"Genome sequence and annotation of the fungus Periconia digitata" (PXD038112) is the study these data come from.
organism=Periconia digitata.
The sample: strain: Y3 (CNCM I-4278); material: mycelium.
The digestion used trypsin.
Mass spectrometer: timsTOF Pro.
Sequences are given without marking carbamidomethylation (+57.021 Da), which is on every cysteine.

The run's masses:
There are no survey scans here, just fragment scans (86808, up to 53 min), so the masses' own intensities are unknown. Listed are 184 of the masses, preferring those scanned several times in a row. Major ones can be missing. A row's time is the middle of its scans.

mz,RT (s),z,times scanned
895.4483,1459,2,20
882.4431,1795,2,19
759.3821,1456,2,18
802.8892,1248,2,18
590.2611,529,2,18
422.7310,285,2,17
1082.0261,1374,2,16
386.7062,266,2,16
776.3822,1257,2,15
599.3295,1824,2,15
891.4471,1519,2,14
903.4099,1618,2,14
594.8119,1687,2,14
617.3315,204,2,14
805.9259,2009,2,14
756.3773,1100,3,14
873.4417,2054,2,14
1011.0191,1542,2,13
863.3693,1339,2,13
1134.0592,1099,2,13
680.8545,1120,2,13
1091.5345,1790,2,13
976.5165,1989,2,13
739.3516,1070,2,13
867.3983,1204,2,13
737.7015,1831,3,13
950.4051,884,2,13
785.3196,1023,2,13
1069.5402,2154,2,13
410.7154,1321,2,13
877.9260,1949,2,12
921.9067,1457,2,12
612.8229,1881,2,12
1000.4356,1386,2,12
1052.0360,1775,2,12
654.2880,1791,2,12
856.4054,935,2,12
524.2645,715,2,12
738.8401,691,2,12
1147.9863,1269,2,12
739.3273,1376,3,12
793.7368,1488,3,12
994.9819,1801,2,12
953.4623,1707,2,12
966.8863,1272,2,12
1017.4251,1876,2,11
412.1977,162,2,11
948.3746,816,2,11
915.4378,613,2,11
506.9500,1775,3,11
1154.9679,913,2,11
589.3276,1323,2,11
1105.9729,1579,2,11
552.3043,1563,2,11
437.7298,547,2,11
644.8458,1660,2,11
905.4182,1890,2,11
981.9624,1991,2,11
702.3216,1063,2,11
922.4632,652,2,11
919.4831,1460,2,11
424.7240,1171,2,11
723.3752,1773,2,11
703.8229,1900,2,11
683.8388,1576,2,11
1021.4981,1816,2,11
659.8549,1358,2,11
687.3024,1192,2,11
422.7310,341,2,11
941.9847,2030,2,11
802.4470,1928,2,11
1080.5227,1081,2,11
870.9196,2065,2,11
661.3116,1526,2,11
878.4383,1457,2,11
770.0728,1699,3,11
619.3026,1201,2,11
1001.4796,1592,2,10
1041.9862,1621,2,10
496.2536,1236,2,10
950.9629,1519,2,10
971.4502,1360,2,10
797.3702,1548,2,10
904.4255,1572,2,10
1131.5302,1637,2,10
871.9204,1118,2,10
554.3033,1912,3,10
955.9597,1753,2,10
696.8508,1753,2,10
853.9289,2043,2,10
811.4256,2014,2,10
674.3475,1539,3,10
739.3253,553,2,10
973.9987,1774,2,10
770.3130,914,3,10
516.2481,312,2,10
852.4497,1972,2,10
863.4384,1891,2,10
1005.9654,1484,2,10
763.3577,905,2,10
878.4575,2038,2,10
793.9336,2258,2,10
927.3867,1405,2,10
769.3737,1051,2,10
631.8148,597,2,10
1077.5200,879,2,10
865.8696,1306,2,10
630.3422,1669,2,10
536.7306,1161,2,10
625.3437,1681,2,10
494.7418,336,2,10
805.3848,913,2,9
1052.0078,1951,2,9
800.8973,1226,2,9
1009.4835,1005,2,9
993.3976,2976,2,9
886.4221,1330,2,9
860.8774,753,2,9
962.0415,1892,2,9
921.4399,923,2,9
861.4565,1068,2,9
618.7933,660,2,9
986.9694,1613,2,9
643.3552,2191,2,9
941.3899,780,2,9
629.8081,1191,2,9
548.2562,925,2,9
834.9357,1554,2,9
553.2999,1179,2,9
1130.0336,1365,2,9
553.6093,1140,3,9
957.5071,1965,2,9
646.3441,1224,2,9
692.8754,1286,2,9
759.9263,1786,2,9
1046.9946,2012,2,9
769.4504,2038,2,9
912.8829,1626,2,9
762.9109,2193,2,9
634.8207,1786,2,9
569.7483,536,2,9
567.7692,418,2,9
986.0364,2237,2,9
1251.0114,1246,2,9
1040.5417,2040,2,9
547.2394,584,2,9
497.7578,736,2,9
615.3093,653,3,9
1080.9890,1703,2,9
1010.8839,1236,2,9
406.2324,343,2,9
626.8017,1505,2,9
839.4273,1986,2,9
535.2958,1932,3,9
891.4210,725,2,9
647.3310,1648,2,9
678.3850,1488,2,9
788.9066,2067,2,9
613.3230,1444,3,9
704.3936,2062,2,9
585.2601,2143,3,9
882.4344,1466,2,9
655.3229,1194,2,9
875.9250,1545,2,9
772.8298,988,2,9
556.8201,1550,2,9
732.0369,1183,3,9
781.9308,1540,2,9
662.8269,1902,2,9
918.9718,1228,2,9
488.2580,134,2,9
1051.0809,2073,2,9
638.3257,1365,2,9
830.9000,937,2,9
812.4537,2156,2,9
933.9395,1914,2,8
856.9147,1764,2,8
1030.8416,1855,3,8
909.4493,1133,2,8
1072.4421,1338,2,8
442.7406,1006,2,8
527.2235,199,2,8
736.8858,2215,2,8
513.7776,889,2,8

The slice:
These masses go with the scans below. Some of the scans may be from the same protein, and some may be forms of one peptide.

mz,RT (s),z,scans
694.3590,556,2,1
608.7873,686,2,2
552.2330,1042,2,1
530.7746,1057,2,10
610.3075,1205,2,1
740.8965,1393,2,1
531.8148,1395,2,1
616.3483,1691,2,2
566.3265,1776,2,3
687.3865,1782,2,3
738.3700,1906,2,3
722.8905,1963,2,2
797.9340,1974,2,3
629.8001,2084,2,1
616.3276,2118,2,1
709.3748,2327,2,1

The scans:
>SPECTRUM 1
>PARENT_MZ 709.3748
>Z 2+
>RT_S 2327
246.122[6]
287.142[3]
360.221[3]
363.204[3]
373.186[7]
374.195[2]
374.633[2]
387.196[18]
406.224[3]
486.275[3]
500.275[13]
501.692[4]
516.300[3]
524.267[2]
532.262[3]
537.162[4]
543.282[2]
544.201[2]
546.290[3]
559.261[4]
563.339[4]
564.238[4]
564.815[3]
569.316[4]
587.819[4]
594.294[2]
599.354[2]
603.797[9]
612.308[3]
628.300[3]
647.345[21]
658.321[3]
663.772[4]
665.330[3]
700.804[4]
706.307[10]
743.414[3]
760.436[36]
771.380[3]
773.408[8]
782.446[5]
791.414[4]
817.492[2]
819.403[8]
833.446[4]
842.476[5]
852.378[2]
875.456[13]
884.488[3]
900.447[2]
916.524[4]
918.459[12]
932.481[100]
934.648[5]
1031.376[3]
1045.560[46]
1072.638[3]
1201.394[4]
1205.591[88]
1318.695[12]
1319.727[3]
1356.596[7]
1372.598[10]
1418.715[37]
Labelled peaks:
- 932.481: y8
- 1205.591: y10
- 1045.560: y9
- 760.436: y6
- 647.345: y5
- 387.196: y3
- 500.275: y4
- 875.456: y7
- 918.459: b8
- 1318.695: y11
- 373.186: b3
- 486.275: b4
- 658.321: b6
- 743.414: y6-NH3
- 594.294: y10-H2O 2+
- 900.447: b8-H2O
- 543.282: b5
Best hit: VLCLGDLFIPDR (confidence 0.99)
From: Vacuolar protein sorting-associated protein 29 (PDIGIT_LOCUS11756, A0A9W4ULZ6)

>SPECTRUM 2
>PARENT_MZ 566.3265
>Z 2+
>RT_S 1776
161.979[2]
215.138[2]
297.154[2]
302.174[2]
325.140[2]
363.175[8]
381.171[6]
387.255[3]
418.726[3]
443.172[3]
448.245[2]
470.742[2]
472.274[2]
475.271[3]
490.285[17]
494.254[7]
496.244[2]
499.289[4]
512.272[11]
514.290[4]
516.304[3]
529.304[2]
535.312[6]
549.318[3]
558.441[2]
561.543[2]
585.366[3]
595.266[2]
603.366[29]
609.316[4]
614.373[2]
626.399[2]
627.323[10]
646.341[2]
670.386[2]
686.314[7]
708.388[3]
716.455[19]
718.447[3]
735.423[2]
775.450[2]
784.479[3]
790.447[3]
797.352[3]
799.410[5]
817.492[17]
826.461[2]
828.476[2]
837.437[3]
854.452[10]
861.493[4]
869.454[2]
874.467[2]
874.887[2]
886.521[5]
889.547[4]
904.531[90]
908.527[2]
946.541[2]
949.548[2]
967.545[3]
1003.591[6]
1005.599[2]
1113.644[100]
Labelled peaks:
- 904.531: y8
- 603.366: y5
- 716.455: y6
- 817.492: y7
- 490.285: y4
- 512.272: b5-NH3
- 854.452: b8-H2O
- 1003.591: y9
- 886.521: y8-H2O
- 967.545: b9-H2O
- 585.366: y5-H2O
- 472.274: y4-H2O
- 529.304: b5
- 297.154: b3-H2O
- 215.138: internal TL
Best hit: QVSTLLTELK (confidence 0.99)
From: acetyl-CoA C-acyltransferase (PDIGIT_LOCUS3605, A0A9W4U690)

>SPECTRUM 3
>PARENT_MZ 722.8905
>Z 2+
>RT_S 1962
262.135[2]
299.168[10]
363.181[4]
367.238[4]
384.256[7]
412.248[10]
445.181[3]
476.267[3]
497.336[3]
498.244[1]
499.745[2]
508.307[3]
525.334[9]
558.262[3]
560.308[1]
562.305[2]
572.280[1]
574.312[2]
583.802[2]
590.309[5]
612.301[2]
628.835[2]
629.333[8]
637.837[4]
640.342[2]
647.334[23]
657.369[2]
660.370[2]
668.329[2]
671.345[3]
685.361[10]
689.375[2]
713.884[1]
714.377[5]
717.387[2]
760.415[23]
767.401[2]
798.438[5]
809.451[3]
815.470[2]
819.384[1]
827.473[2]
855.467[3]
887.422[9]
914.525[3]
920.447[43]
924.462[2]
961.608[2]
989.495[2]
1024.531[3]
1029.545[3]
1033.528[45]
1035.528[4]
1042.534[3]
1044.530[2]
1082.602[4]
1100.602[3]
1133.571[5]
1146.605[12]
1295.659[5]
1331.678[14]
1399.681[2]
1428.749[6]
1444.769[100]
Labelled peaks:
- 1444.769: parent
- 1033.528: y9
- 920.447: y8
- 760.415: y7
- 647.334: y6
- 1331.678: y12
- 1146.605: y10
- 685.361: b6
- 412.248: b4
- 299.168: b3
- 525.334: b5
- 629.333: y6-H2O
- 384.256: a4
- 590.309: y5
- 714.377: parent-NH3 2+
- 798.438: b7
- 637.837: y11 2+
- 1082.602: b10
- 363.181: y3
- 508.307: b5-NH3
- 855.467: b8
- 497.336: a5
- 445.181: internal CLGN
- 476.267: y4
- 628.835: y11-H2O 2+
- 668.329: b6-NH3
- 657.369: a6
- 262.135: y2
- 827.473: a8
- 713.884: parent-H2O 2+
Best hit: IGQILCLGNITDK (confidence 0.99)
From: Vacuolar protein sorting-associated protein 29 (PDIGIT_LOCUS11756, A0A9W4ULZ6)

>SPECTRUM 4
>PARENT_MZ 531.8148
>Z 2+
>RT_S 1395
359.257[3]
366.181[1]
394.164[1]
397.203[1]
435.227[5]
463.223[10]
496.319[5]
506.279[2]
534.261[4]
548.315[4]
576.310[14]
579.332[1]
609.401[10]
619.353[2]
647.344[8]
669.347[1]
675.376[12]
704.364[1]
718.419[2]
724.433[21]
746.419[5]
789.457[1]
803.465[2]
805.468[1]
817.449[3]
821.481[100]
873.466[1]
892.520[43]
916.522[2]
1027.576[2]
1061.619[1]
Labelled peaks:
- 821.481: y7
- 892.520: y8
- 724.433: y6
- 576.310: internal PDLHI
- 675.376: internal PDLHIV
- 609.401: y5
- 463.223: internal PDLH
- 496.319: y4
- 359.257: y3
- 817.449: b8
- 803.465: y7-H2O
- 916.522: b9
- 397.203: internal IAPD
- 789.457: a8
- 704.364: b7
Best hit: GIAPDLHIVK (confidence 0.99)
From: Vacuolar protein sorting-associated protein 29 (PDIGIT_LOCUS11756, A0A9W4ULZ6)

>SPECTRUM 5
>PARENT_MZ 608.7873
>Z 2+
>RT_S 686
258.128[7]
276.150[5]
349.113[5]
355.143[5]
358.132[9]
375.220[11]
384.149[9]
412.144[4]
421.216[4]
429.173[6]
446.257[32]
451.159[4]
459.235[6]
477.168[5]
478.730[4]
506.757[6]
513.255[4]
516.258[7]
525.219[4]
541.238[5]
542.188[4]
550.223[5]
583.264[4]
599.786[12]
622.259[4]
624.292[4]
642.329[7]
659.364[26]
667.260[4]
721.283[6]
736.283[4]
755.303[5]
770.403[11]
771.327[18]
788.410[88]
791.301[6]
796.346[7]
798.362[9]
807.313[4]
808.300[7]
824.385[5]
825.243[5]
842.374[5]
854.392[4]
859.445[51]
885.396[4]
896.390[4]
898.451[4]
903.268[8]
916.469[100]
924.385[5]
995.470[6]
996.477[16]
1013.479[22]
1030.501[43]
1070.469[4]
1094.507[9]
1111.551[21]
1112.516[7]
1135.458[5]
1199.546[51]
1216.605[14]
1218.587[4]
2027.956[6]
Labelled peaks:
- 916.469: y9
- 788.410: y7
- 859.445: y8
- 1030.501: y10
- 446.257: y4
- 659.364: y6
- 1013.479: y10-NH3
- 771.327: b8
- 599.786: parent-H2O 2+
- 770.403: y7-H2O
- 375.220: y3
- 358.132: b4
- 642.329: y6-NH3
- 506.757: y10-H2O 2+
- 429.173: b5
- 276.150: y2
- 842.374: b9
- 924.385: b10-NH3
- 412.144: b5-NH3
- 421.216: y8-H2O 2+
- 1070.469: b11
- 898.451: y9-H2O
Best hit: DANGAENVAVEK (confidence 0.99)
From: Vacuolar protein sorting-associated protein 29 (PDIGIT_LOCUS11756, A0A9W4ULZ6)

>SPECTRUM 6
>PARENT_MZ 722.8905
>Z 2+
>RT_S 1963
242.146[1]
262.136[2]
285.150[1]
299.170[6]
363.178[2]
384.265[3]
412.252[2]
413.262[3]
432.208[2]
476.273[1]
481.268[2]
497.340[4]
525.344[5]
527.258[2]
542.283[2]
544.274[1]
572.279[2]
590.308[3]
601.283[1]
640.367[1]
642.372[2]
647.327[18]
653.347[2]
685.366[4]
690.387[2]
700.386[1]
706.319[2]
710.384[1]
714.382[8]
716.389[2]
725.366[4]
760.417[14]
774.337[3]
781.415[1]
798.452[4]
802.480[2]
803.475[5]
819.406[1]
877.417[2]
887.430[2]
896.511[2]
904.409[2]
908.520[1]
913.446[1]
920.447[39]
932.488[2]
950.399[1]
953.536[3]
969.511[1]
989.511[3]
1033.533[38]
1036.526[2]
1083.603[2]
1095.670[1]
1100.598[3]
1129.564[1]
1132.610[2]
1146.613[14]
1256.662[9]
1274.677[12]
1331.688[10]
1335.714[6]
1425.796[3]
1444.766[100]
Same precursor as scan 3 and at about the same time. The peaks in common include that scan's y4, y5, y6, y7, y8, y9, y10 and y12.
Labelled peaks:
- 920.447: y8
- 1033.533: y9
- 647.327: y6
- 1146.613: y10
- 760.417: y7
- 1274.677: y11
- 1331.688: y12
- 1256.662: y11-H2O
- 714.382: parent-NH3 2+
- 299.170: b3
- 525.344: b5
- 685.366: b6
- 798.452: b7
- 497.340: a5
- 590.308: y5
- 262.136: y2
- 412.252: b4
- 969.511: b9
- 476.273: y4
- 781.415: b7-NH3
Best hit: IGQILCLGNITDK (confidence 0.99)
From: Vacuolar protein sorting-associated protein 29 (PDIGIT_LOCUS11756, A0A9W4ULZ6)

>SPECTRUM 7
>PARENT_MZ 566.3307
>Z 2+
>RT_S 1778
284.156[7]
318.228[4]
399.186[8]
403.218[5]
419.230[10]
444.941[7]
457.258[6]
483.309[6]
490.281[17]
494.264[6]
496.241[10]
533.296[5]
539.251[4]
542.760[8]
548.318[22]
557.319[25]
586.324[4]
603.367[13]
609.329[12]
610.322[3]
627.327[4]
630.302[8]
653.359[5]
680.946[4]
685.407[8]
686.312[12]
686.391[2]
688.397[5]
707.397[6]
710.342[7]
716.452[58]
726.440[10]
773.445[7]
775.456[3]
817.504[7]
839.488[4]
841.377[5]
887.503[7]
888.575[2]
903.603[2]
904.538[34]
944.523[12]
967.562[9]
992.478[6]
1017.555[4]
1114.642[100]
The same precursor as scan 2 and at about the same time. Shared peaks include that scan's y4, y5, y6, y7 and y8.
Labelled peaks:
- 716.452: y6
- 904.538: y8
- 557.319: parent-H2O 2+
- 490.281: y4
- 603.367: y5
- 967.562: b9-H2O
- 399.186: b4-NH3
- 817.504: y7
- 887.503: y8-NH3
Best hit: QVSTLLTELK (confidence 0.99)
From: acetyl-CoA C-acyltransferase (PDIGIT_LOCUS3605, A0A9W4U690)

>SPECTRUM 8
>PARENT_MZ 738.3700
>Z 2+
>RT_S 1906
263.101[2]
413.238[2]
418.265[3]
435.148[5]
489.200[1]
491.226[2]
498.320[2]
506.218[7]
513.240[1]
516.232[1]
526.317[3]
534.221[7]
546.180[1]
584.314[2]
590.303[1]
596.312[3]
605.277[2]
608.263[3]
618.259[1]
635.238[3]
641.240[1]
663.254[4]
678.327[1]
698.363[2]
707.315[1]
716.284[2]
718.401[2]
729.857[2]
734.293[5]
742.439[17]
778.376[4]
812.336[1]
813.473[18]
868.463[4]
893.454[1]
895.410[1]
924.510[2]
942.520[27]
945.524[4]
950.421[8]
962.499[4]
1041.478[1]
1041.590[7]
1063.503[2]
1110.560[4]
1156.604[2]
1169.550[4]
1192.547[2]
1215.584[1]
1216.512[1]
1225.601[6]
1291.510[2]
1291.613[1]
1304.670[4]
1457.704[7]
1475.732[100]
Labelled peaks:
- 1475.732: parent
- 942.520: y9
- 813.473: y8
- 742.439: y7
- 1041.590: y10
- 506.218: a5
- 534.221: b5
- 734.293: b7
- 435.148: b4
- 663.254: b6
- 418.265: y4
- 1156.604: y11
- 716.284: b7-H2O
- 924.510: y9-H2O
- 729.857: parent-NH3 2+
Best hit: GDFDVEAPNLALSK (confidence 0.90)
From: Vacuolar protein sorting-associated protein 29 (PDIGIT_LOCUS11756, A0A9W4ULZ6)
Likely co-fragmented peptide: LGIEIGDGISNMEK (2+, m/z 738.37): b4 413.238, b5 526.317, y5 608.263, b7 698.363, y7 778.376, y9 950.421, y10 1063.503, y11 1192.547

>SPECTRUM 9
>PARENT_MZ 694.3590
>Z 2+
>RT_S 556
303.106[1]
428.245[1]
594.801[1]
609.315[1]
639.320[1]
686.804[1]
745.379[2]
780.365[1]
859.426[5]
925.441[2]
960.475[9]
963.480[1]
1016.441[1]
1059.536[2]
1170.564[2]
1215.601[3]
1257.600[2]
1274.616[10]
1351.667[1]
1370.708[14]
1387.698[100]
Labelled peaks:
- 1274.616: y12
- 960.475: y9
- 859.426: y8
- 1257.600: y12-NH3
- 1059.536: y10
- 745.379: y7
- 1170.564: y11-NH3
- 963.480: b9-NH3
- 428.245: b4
Best hit: LSQVTNHLSSSSK (confidence 0.90)
From: acetyl-CoA C-acyltransferase (PDIGIT_LOCUS3605, A0A9W4U690)

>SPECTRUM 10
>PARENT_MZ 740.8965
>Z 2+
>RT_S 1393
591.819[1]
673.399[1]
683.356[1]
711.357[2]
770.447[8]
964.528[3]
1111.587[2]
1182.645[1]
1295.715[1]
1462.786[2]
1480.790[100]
Labelled peaks:
- 1480.790: parent
- 770.447: y8
- 964.528: y10
- 711.357: b8
- 1111.587: y11
- 1295.715: y13
- 683.356: a8
- 591.819: y12 2+
- 1182.645: y12
- 673.399: y7
Best hit: GGAIAFGHPLGVTGAR (confidence 0.90)
From: acetyl-CoA C-acyltransferase (PDIGIT_LOCUS3605, A0A9W4U690)

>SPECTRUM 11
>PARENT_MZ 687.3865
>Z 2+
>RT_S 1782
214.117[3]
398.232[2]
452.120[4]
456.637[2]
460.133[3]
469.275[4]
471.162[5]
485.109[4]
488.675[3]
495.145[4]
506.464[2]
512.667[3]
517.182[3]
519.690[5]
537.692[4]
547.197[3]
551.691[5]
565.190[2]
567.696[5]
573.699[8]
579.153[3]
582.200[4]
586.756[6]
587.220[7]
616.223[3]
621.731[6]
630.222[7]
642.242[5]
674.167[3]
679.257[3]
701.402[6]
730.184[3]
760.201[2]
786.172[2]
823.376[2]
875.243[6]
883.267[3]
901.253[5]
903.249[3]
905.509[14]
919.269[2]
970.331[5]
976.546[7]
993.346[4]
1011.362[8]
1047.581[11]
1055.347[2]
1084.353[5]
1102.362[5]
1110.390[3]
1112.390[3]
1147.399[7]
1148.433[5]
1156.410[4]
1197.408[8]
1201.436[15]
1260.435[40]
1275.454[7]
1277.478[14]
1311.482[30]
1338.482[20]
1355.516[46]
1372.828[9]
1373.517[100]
Labelled peaks:
- 905.509: y9
- 1047.581: y11
- 976.546: y10
- 469.275: b6
- 214.117: b3
- 398.232: b5
Best hit: AAALAAGFPVSTAVK (confidence 0.90)
From: acetyl-CoA C-acyltransferase (PDIGIT_LOCUS3605, A0A9W4U690)

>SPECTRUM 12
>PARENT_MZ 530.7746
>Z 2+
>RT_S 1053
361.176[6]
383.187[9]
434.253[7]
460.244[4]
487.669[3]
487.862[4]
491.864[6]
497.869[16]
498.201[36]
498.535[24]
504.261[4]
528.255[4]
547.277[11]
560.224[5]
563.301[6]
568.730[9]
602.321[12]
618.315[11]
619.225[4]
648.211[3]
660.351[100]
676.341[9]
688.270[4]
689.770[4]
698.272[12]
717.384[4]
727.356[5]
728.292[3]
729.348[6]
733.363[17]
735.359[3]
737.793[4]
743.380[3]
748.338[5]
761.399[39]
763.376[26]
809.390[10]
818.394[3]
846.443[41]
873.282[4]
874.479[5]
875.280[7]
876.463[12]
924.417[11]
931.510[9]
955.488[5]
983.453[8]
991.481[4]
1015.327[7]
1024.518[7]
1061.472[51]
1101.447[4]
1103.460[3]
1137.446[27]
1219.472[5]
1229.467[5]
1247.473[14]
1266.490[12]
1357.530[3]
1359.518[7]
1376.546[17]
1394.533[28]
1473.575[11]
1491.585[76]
Labelled peaks:
- 660.351: y6
- 761.399: y7
- 809.390: b8-H2O
- 383.187: b4-H2O
- 931.510: y9
- 434.253: y4
- 563.301: y5
- 874.479: y8
- 743.380: y7-H2O
Best hit: EGITPESLSK (confidence 0.99)
From: acetyl-CoA C-acyltransferase (PDIGIT_LOCUS3605, A0A9W4U690)

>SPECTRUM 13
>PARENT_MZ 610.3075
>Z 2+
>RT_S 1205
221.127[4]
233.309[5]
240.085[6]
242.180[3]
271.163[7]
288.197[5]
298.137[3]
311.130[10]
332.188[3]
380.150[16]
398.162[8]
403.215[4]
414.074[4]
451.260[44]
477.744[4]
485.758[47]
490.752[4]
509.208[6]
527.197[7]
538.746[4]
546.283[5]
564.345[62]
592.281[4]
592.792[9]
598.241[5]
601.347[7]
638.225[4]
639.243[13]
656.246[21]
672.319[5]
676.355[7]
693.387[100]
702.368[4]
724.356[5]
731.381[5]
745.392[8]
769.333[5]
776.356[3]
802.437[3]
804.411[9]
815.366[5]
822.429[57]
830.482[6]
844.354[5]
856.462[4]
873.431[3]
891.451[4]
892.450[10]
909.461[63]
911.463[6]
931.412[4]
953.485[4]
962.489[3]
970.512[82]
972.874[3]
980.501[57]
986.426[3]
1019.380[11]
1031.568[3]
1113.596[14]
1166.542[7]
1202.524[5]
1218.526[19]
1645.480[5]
Labelled peaks: -
Best hit: not identified

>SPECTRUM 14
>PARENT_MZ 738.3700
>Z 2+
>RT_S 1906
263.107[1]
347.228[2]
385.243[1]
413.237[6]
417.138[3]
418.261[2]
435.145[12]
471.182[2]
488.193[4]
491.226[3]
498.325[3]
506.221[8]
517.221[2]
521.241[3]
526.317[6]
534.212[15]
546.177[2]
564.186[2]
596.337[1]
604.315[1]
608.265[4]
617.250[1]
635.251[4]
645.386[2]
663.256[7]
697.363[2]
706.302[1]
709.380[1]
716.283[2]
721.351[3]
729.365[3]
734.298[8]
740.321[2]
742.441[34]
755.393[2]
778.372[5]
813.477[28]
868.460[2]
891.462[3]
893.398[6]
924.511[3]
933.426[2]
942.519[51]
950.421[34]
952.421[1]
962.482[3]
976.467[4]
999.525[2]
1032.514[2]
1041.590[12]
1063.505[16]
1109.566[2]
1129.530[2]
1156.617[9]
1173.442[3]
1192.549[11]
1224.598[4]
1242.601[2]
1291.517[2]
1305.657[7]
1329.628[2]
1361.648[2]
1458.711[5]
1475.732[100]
The same precursor as scan 8 and at about the same time. The peaks in common include that scan's b6, b7, y4, y7, y8, y9, y10 and y11.
Labelled peaks:
- 1475.732: parent
- 942.519: y9
- 742.441: y7
- 813.477: y8
- 534.212: b5
- 1041.590: y10
- 435.145: b4
- 1156.617: y11
- 734.298: b7
- 506.221: a5
- 663.256: b6
- 1224.598: b12-H2O
- 729.365: parent-H2O 2+
- 417.138: b4-H2O
- 924.511: y9-H2O
- 716.283: b7-H2O
- 1129.530: b11
- 645.386: y6
- 347.228: y3
- 418.261: y4
- 1242.601: b12
- 1329.628: b13
- 385.243: internal LALS
- 706.302: a7
- 596.337: internal PNLALS
Best hit: GDFDVEAPNLALSK (confidence 0.99)
From: Vacuolar protein sorting-associated protein 29 (PDIGIT_LOCUS11756, A0A9W4ULZ6)
Likely co-fragmented peptide: LGIEIGDGISNMEK (2+, m/z 738.37): b4 413.237, b5 526.317, y5 608.265, y6 721.351, b8 755.393, y7 778.372, y8 893.398, y9 950.421, y10 1063.505, y11 1192.549

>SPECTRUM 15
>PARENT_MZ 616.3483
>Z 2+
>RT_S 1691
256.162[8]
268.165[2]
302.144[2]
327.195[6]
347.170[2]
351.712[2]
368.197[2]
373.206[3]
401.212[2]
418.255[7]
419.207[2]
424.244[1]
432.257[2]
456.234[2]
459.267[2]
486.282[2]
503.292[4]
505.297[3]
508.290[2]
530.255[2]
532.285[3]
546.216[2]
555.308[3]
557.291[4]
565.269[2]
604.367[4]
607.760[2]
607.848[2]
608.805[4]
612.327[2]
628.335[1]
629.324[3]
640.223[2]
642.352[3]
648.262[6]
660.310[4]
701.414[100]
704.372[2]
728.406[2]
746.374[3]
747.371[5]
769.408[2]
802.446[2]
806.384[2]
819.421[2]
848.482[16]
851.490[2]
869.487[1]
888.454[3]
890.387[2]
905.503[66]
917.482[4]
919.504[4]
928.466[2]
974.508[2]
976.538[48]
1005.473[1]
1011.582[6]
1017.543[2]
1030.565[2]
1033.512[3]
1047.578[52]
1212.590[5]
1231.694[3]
Relative to scan 11, this peptide measures about 142.08 Da lighter. Shared peaks include that scan's y9, y10 and y11. Shifted by that mass: scan 11's b5 to 256.162 (b3 here).
Labelled peaks:
- 701.414: y7
- 905.503: y9
- 1047.578: y11
- 976.538: y10
- 848.482: y8
- 256.162: b3
- 604.367: y6
- 555.308: internal PVSTAV
- 1231.694: parent
- 505.297: y5
- 347.170: internal AAGF
- 628.335: b7
Best hit: ALAAGFPVSTAVK (confidence 0.99)
From: acetyl-CoA C-acyltransferase (PDIGIT_LOCUS3605, A0A9W4U690)

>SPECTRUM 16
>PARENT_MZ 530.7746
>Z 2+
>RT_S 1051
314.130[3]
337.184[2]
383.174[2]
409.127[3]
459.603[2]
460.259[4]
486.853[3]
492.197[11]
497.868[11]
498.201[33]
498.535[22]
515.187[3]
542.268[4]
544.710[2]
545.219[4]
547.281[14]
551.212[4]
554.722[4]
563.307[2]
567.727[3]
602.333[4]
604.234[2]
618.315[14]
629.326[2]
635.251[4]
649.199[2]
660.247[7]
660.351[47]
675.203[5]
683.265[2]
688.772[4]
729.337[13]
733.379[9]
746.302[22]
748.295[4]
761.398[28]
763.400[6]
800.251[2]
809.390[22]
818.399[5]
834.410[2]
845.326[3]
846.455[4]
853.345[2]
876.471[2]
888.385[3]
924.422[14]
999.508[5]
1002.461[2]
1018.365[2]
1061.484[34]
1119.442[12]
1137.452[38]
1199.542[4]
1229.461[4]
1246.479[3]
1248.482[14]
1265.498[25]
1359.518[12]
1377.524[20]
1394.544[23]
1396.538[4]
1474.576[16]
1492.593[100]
Same precursor as scan 12 and at about the same time. Shared peaks include scan 12's y5, y6 and y7.
Labelled peaks:
- 660.351: y6
- 761.398: y7
- 809.390: b8-H2O
- 563.307: y5
Best hit: EGITPESLSK (confidence 0.90)
From: acetyl-CoA C-acyltransferase (PDIGIT_LOCUS3605, A0A9W4U690)

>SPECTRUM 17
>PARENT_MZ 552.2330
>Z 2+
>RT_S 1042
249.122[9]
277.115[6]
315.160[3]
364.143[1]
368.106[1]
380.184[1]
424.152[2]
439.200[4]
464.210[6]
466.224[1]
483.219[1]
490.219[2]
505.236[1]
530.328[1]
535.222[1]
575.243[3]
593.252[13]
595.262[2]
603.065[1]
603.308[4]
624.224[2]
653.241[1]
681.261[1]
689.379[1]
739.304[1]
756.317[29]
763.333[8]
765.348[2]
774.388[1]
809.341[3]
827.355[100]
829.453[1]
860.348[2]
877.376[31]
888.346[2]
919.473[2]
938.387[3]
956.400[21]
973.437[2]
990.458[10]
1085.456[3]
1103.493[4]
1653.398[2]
Labelled peaks:
- 827.355: y7
- 756.317: y6
- 956.400: y8
- 593.252: y5
- 249.122: a2
- 277.115: b2
- 464.210: y4
- 315.160: y3-H2O
- 938.387: y8-H2O
- 575.243: y5-H2O
- 809.341: y7-H2O
- 424.152: internal YEM
- 739.304: y6-NH3
Best hit: FEAYEMEGK (confidence 0.99)
From: Vacuolar protein sorting-associated protein 29 (PDIGIT_LOCUS11756, A0A9W4ULZ6)

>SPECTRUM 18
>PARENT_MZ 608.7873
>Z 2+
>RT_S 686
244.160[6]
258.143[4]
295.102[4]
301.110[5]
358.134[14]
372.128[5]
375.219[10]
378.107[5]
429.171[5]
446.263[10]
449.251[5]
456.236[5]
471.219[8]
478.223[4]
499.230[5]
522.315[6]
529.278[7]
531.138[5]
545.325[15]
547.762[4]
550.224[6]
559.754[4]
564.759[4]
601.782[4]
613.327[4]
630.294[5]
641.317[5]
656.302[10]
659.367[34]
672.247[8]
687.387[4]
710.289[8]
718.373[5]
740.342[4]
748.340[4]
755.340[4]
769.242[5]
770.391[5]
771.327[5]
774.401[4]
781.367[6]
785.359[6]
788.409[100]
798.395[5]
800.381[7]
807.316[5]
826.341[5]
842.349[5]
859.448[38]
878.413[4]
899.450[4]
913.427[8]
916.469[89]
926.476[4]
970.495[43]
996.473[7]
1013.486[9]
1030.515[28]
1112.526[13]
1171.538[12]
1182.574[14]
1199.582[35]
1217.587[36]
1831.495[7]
The same precursor as scan 5 and at about the same time. Shared peaks include scan 5's b8, y3, y4, y6, y7, y8, y9 and y10.
Labelled peaks:
- 788.409: y7
- 916.469: y9
- 859.448: y8
- 659.367: y6
- 1030.515: y10
- 545.325: y5
- 358.134: b4
- 446.263: y4
- 375.219: y3
- 1013.486: y10-NH3
- 672.247: b7
- 429.171: b5
- 301.110: b3
- 842.349: b9
- 771.327: b8
- 770.391: y7-H2O
- 899.450: y9-NH3
- 258.143: y2-H2O
Best hit: DANGAENVAVEK (confidence 0.99)
From: Vacuolar protein sorting-associated protein 29 (PDIGIT_LOCUS11756, A0A9W4ULZ6)

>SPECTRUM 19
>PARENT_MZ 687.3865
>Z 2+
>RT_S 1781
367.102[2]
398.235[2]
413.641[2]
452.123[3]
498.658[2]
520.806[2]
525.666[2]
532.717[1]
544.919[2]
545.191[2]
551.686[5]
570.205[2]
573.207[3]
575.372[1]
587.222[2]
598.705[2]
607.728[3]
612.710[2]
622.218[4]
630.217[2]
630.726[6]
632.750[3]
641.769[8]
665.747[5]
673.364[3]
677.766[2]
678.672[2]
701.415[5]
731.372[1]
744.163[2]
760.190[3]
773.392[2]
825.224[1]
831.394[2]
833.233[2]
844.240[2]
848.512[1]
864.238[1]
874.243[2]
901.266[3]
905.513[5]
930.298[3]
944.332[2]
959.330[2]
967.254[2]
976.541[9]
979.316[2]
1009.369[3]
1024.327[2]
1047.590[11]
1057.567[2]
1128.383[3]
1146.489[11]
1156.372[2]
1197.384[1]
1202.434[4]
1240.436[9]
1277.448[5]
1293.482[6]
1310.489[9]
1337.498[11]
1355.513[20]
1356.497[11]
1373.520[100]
The same precursor as scan 11 and at about the same time. The peaks in common include that scan's b5, y9, y10 and y11.
Labelled peaks:
- 1047.590: y11
- 976.541: y10
- 905.513: y9
- 701.415: y7
- 673.364: b8
- 398.235: b5
- 1057.567: b12
Best hit: AAALAAGFPVSTAVK (confidence 0.90)
From: acetyl-CoA C-acyltransferase (PDIGIT_LOCUS3605, A0A9W4U690)

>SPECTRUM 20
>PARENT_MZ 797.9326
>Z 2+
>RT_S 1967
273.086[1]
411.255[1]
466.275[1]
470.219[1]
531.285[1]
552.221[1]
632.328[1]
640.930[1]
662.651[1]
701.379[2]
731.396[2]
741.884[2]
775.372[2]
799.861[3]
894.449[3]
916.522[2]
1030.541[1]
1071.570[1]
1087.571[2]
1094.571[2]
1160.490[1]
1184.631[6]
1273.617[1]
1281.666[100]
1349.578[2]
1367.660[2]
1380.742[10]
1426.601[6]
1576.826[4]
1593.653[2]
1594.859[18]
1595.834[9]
Labelled peaks:
- 1281.666: y13
- 1594.859: parent
- 1380.742: y14
- 1184.631: y12
- 1087.571: y11
- 632.328: y13-H2O 2+
- 1030.541: y10
- 411.255: b4
Best hit: TIVPPGDGDSLLIAAR (confidence 0.85); or anything else (confidence 0.15)
From: Vacuolar protein sorting-associated protein 29 (PDIGIT_LOCUS11756, A0A9W4ULZ6)

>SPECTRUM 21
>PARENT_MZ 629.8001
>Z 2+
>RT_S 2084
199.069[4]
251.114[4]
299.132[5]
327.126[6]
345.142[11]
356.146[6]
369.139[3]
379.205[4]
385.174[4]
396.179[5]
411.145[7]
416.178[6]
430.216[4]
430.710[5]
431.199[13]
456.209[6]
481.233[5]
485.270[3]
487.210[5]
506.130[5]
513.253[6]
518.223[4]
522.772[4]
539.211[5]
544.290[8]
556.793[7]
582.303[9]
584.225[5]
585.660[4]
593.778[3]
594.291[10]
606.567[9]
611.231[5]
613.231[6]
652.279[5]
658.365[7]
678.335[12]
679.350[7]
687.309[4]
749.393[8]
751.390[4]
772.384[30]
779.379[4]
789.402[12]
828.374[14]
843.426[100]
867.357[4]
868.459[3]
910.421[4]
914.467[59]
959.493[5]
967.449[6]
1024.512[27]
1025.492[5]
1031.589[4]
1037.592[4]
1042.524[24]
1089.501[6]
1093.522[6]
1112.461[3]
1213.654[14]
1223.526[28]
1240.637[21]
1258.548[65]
Labelled peaks:
- 843.426: y8
- 914.467: y9
- 772.384: y7
- 1024.512: y10-H2O
- 1042.524: y10
- 431.199: y4
- 345.142: b3
- 544.290: y5
- 416.178: b4
- 327.126: b3-H2O
- 513.253: y10-NH3 2+
- 1093.522: b11
- 1025.492: y10-NH3
- 487.210: b5
- 584.225: b6-H2O
- 199.069: b2-H2O
- 379.205: internal LHGA
Best hit: DTQAADLLHGAF (confidence 0.99)
From: acetyl-CoA C-acyltransferase (PDIGIT_LOCUS3605, A0A9W4U690)

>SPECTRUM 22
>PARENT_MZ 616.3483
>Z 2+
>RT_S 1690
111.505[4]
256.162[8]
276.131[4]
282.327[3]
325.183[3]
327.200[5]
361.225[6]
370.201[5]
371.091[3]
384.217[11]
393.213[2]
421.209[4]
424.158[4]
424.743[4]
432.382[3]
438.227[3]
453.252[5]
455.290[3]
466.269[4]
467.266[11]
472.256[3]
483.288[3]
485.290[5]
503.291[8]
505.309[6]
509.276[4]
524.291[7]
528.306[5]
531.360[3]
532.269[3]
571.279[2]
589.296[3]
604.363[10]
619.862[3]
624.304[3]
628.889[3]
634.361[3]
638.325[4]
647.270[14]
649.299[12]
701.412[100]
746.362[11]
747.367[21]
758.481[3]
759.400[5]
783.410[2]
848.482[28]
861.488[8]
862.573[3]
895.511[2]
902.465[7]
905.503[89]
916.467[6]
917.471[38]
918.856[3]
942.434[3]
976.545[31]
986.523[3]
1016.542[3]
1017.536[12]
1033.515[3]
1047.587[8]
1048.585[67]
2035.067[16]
Same precursor as scan 15 and at about the same time. The peaks in common include scan 15's b3, y6, y7, y8, y9, y10 and y11.
Labelled peaks:
- 701.412: y7
- 905.503: y9
- 976.545: y10
- 848.482: y8
- 384.217: b5
- 604.363: y6
- 256.162: b3
- 1047.587: y11
- 524.291: y11 2+
- 327.200: b4
- 453.252: y9 2+
- 276.131: internal AGF
- 424.743: y8 2+
- 986.523: b11
Best hit: ALAAGFPVSTAVK (confidence 0.99)
From: acetyl-CoA C-acyltransferase (PDIGIT_LOCUS3605, A0A9W4U690)

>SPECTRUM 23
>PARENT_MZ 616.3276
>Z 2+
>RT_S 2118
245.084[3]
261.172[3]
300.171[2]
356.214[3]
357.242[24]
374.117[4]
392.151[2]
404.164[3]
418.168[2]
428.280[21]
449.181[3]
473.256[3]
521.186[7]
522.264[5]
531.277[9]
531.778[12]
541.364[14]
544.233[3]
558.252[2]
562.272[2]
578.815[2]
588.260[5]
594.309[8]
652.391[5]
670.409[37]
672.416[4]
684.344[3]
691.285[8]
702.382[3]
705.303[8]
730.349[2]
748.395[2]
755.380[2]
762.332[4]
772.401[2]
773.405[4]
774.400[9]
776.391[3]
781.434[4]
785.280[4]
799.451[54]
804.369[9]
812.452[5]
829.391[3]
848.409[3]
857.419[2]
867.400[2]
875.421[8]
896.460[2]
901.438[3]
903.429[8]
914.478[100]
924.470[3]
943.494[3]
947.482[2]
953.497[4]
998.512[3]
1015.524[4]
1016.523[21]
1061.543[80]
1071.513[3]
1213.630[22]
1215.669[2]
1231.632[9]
Labelled peaks:
- 914.478: y8
- 1061.543: y9
- 799.451: y7
- 670.409: y6
- 357.242: y3
- 428.280: y4
- 541.364: y5
- 804.369: b7
- 531.277: y9 2+
- 875.421: b8
- 691.285: b6
- 521.186: internal FDEE
- 522.264: y9-H2O 2+
- 652.391: y6-H2O
- 781.434: y7-H2O
- 374.117: internal DEE
- 544.233: b5-H2O
- 300.171: b3-H2O
- 896.460: y8-H2O
- 578.815: y10-H2O 2+
Best hit: GLFDEEIAPLK (confidence 0.99)
From: acetyl-CoA C-acyltransferase (PDIGIT_LOCUS3605, A0A9W4U690)

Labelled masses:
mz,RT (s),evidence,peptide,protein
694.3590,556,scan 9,LSQVTNHLSSSSK,acetyl-CoA C-acyltransferase (A0A9W4U690)
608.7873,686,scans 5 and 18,DANGAENVAVEK,Vacuolar protein sorting-associated protein 29 (A0A9W4ULZ6)
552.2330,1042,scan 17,FEAYEMEGK,Vacuolar protein sorting-associated protein 29 (A0A9W4ULZ6)
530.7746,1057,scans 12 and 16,EGITPESLSK,acetyl-CoA C-acyltransferase (A0A9W4U690)
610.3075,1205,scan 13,unlabelled,-
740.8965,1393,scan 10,GGAIAFGHPLGVTGAR,acetyl-CoA C-acyltransferase (A0A9W4U690)
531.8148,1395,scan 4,GIAPDLHIVK,Vacuolar protein sorting-associated protein 29 (A0A9W4ULZ6)
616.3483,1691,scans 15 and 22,ALAAGFPVSTAVK,acetyl-CoA C-acyltransferase (A0A9W4U690)
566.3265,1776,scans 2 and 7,QVSTLLTELK,acetyl-CoA C-acyltransferase (A0A9W4U690)
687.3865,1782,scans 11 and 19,AAALAAGFPVSTAVK,acetyl-CoA C-acyltransferase (A0A9W4U690)
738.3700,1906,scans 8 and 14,GDFDVEAPNLALSK,Vacuolar protein sorting-associated protein 29 (A0A9W4ULZ6)
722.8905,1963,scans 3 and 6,IGQILCLGNITDK,Vacuolar protein sorting-associated protein 29 (A0A9W4ULZ6)
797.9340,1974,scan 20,TIVPPGDGDSLLIAAR,Vacuolar protein sorting-associated protein 29 (A0A9W4ULZ6)
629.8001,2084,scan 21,DTQAADLLHGAF,acetyl-CoA C-acyltransferase (A0A9W4U690)
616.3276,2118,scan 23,GLFDEEIAPLK,acetyl-CoA C-acyltransferase (A0A9W4U690)
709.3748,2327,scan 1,VLCLGDLFIPDR,Vacuolar protein sorting-associated protein 29 (A0A9W4ULZ6)

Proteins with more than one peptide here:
- Scans 1, 3, 4, 5, 6, 8, 14, 17, 18 and 20: 7 peptides of Vacuolar protein sorting-associated protein 29 (PDIGIT_LOCUS11756, A0A9W4ULZ6). These scans cover residues 6-17, 34-46, 54-77, 93-108, 123-131 and 178-189 of its 200 residues.
- Scans 2, 7, 9, 10, 11, 12, 15, 16, 19, 21, 22 and 23: 8 peptides of acetyl-CoA C-acyltransferase (PDIGIT_LOCUS3605, A0A9W4U690). These scans cover residues 15-27, 89-100, 134-148, 249-259, 283-292 and 403-428 of its 454 residues.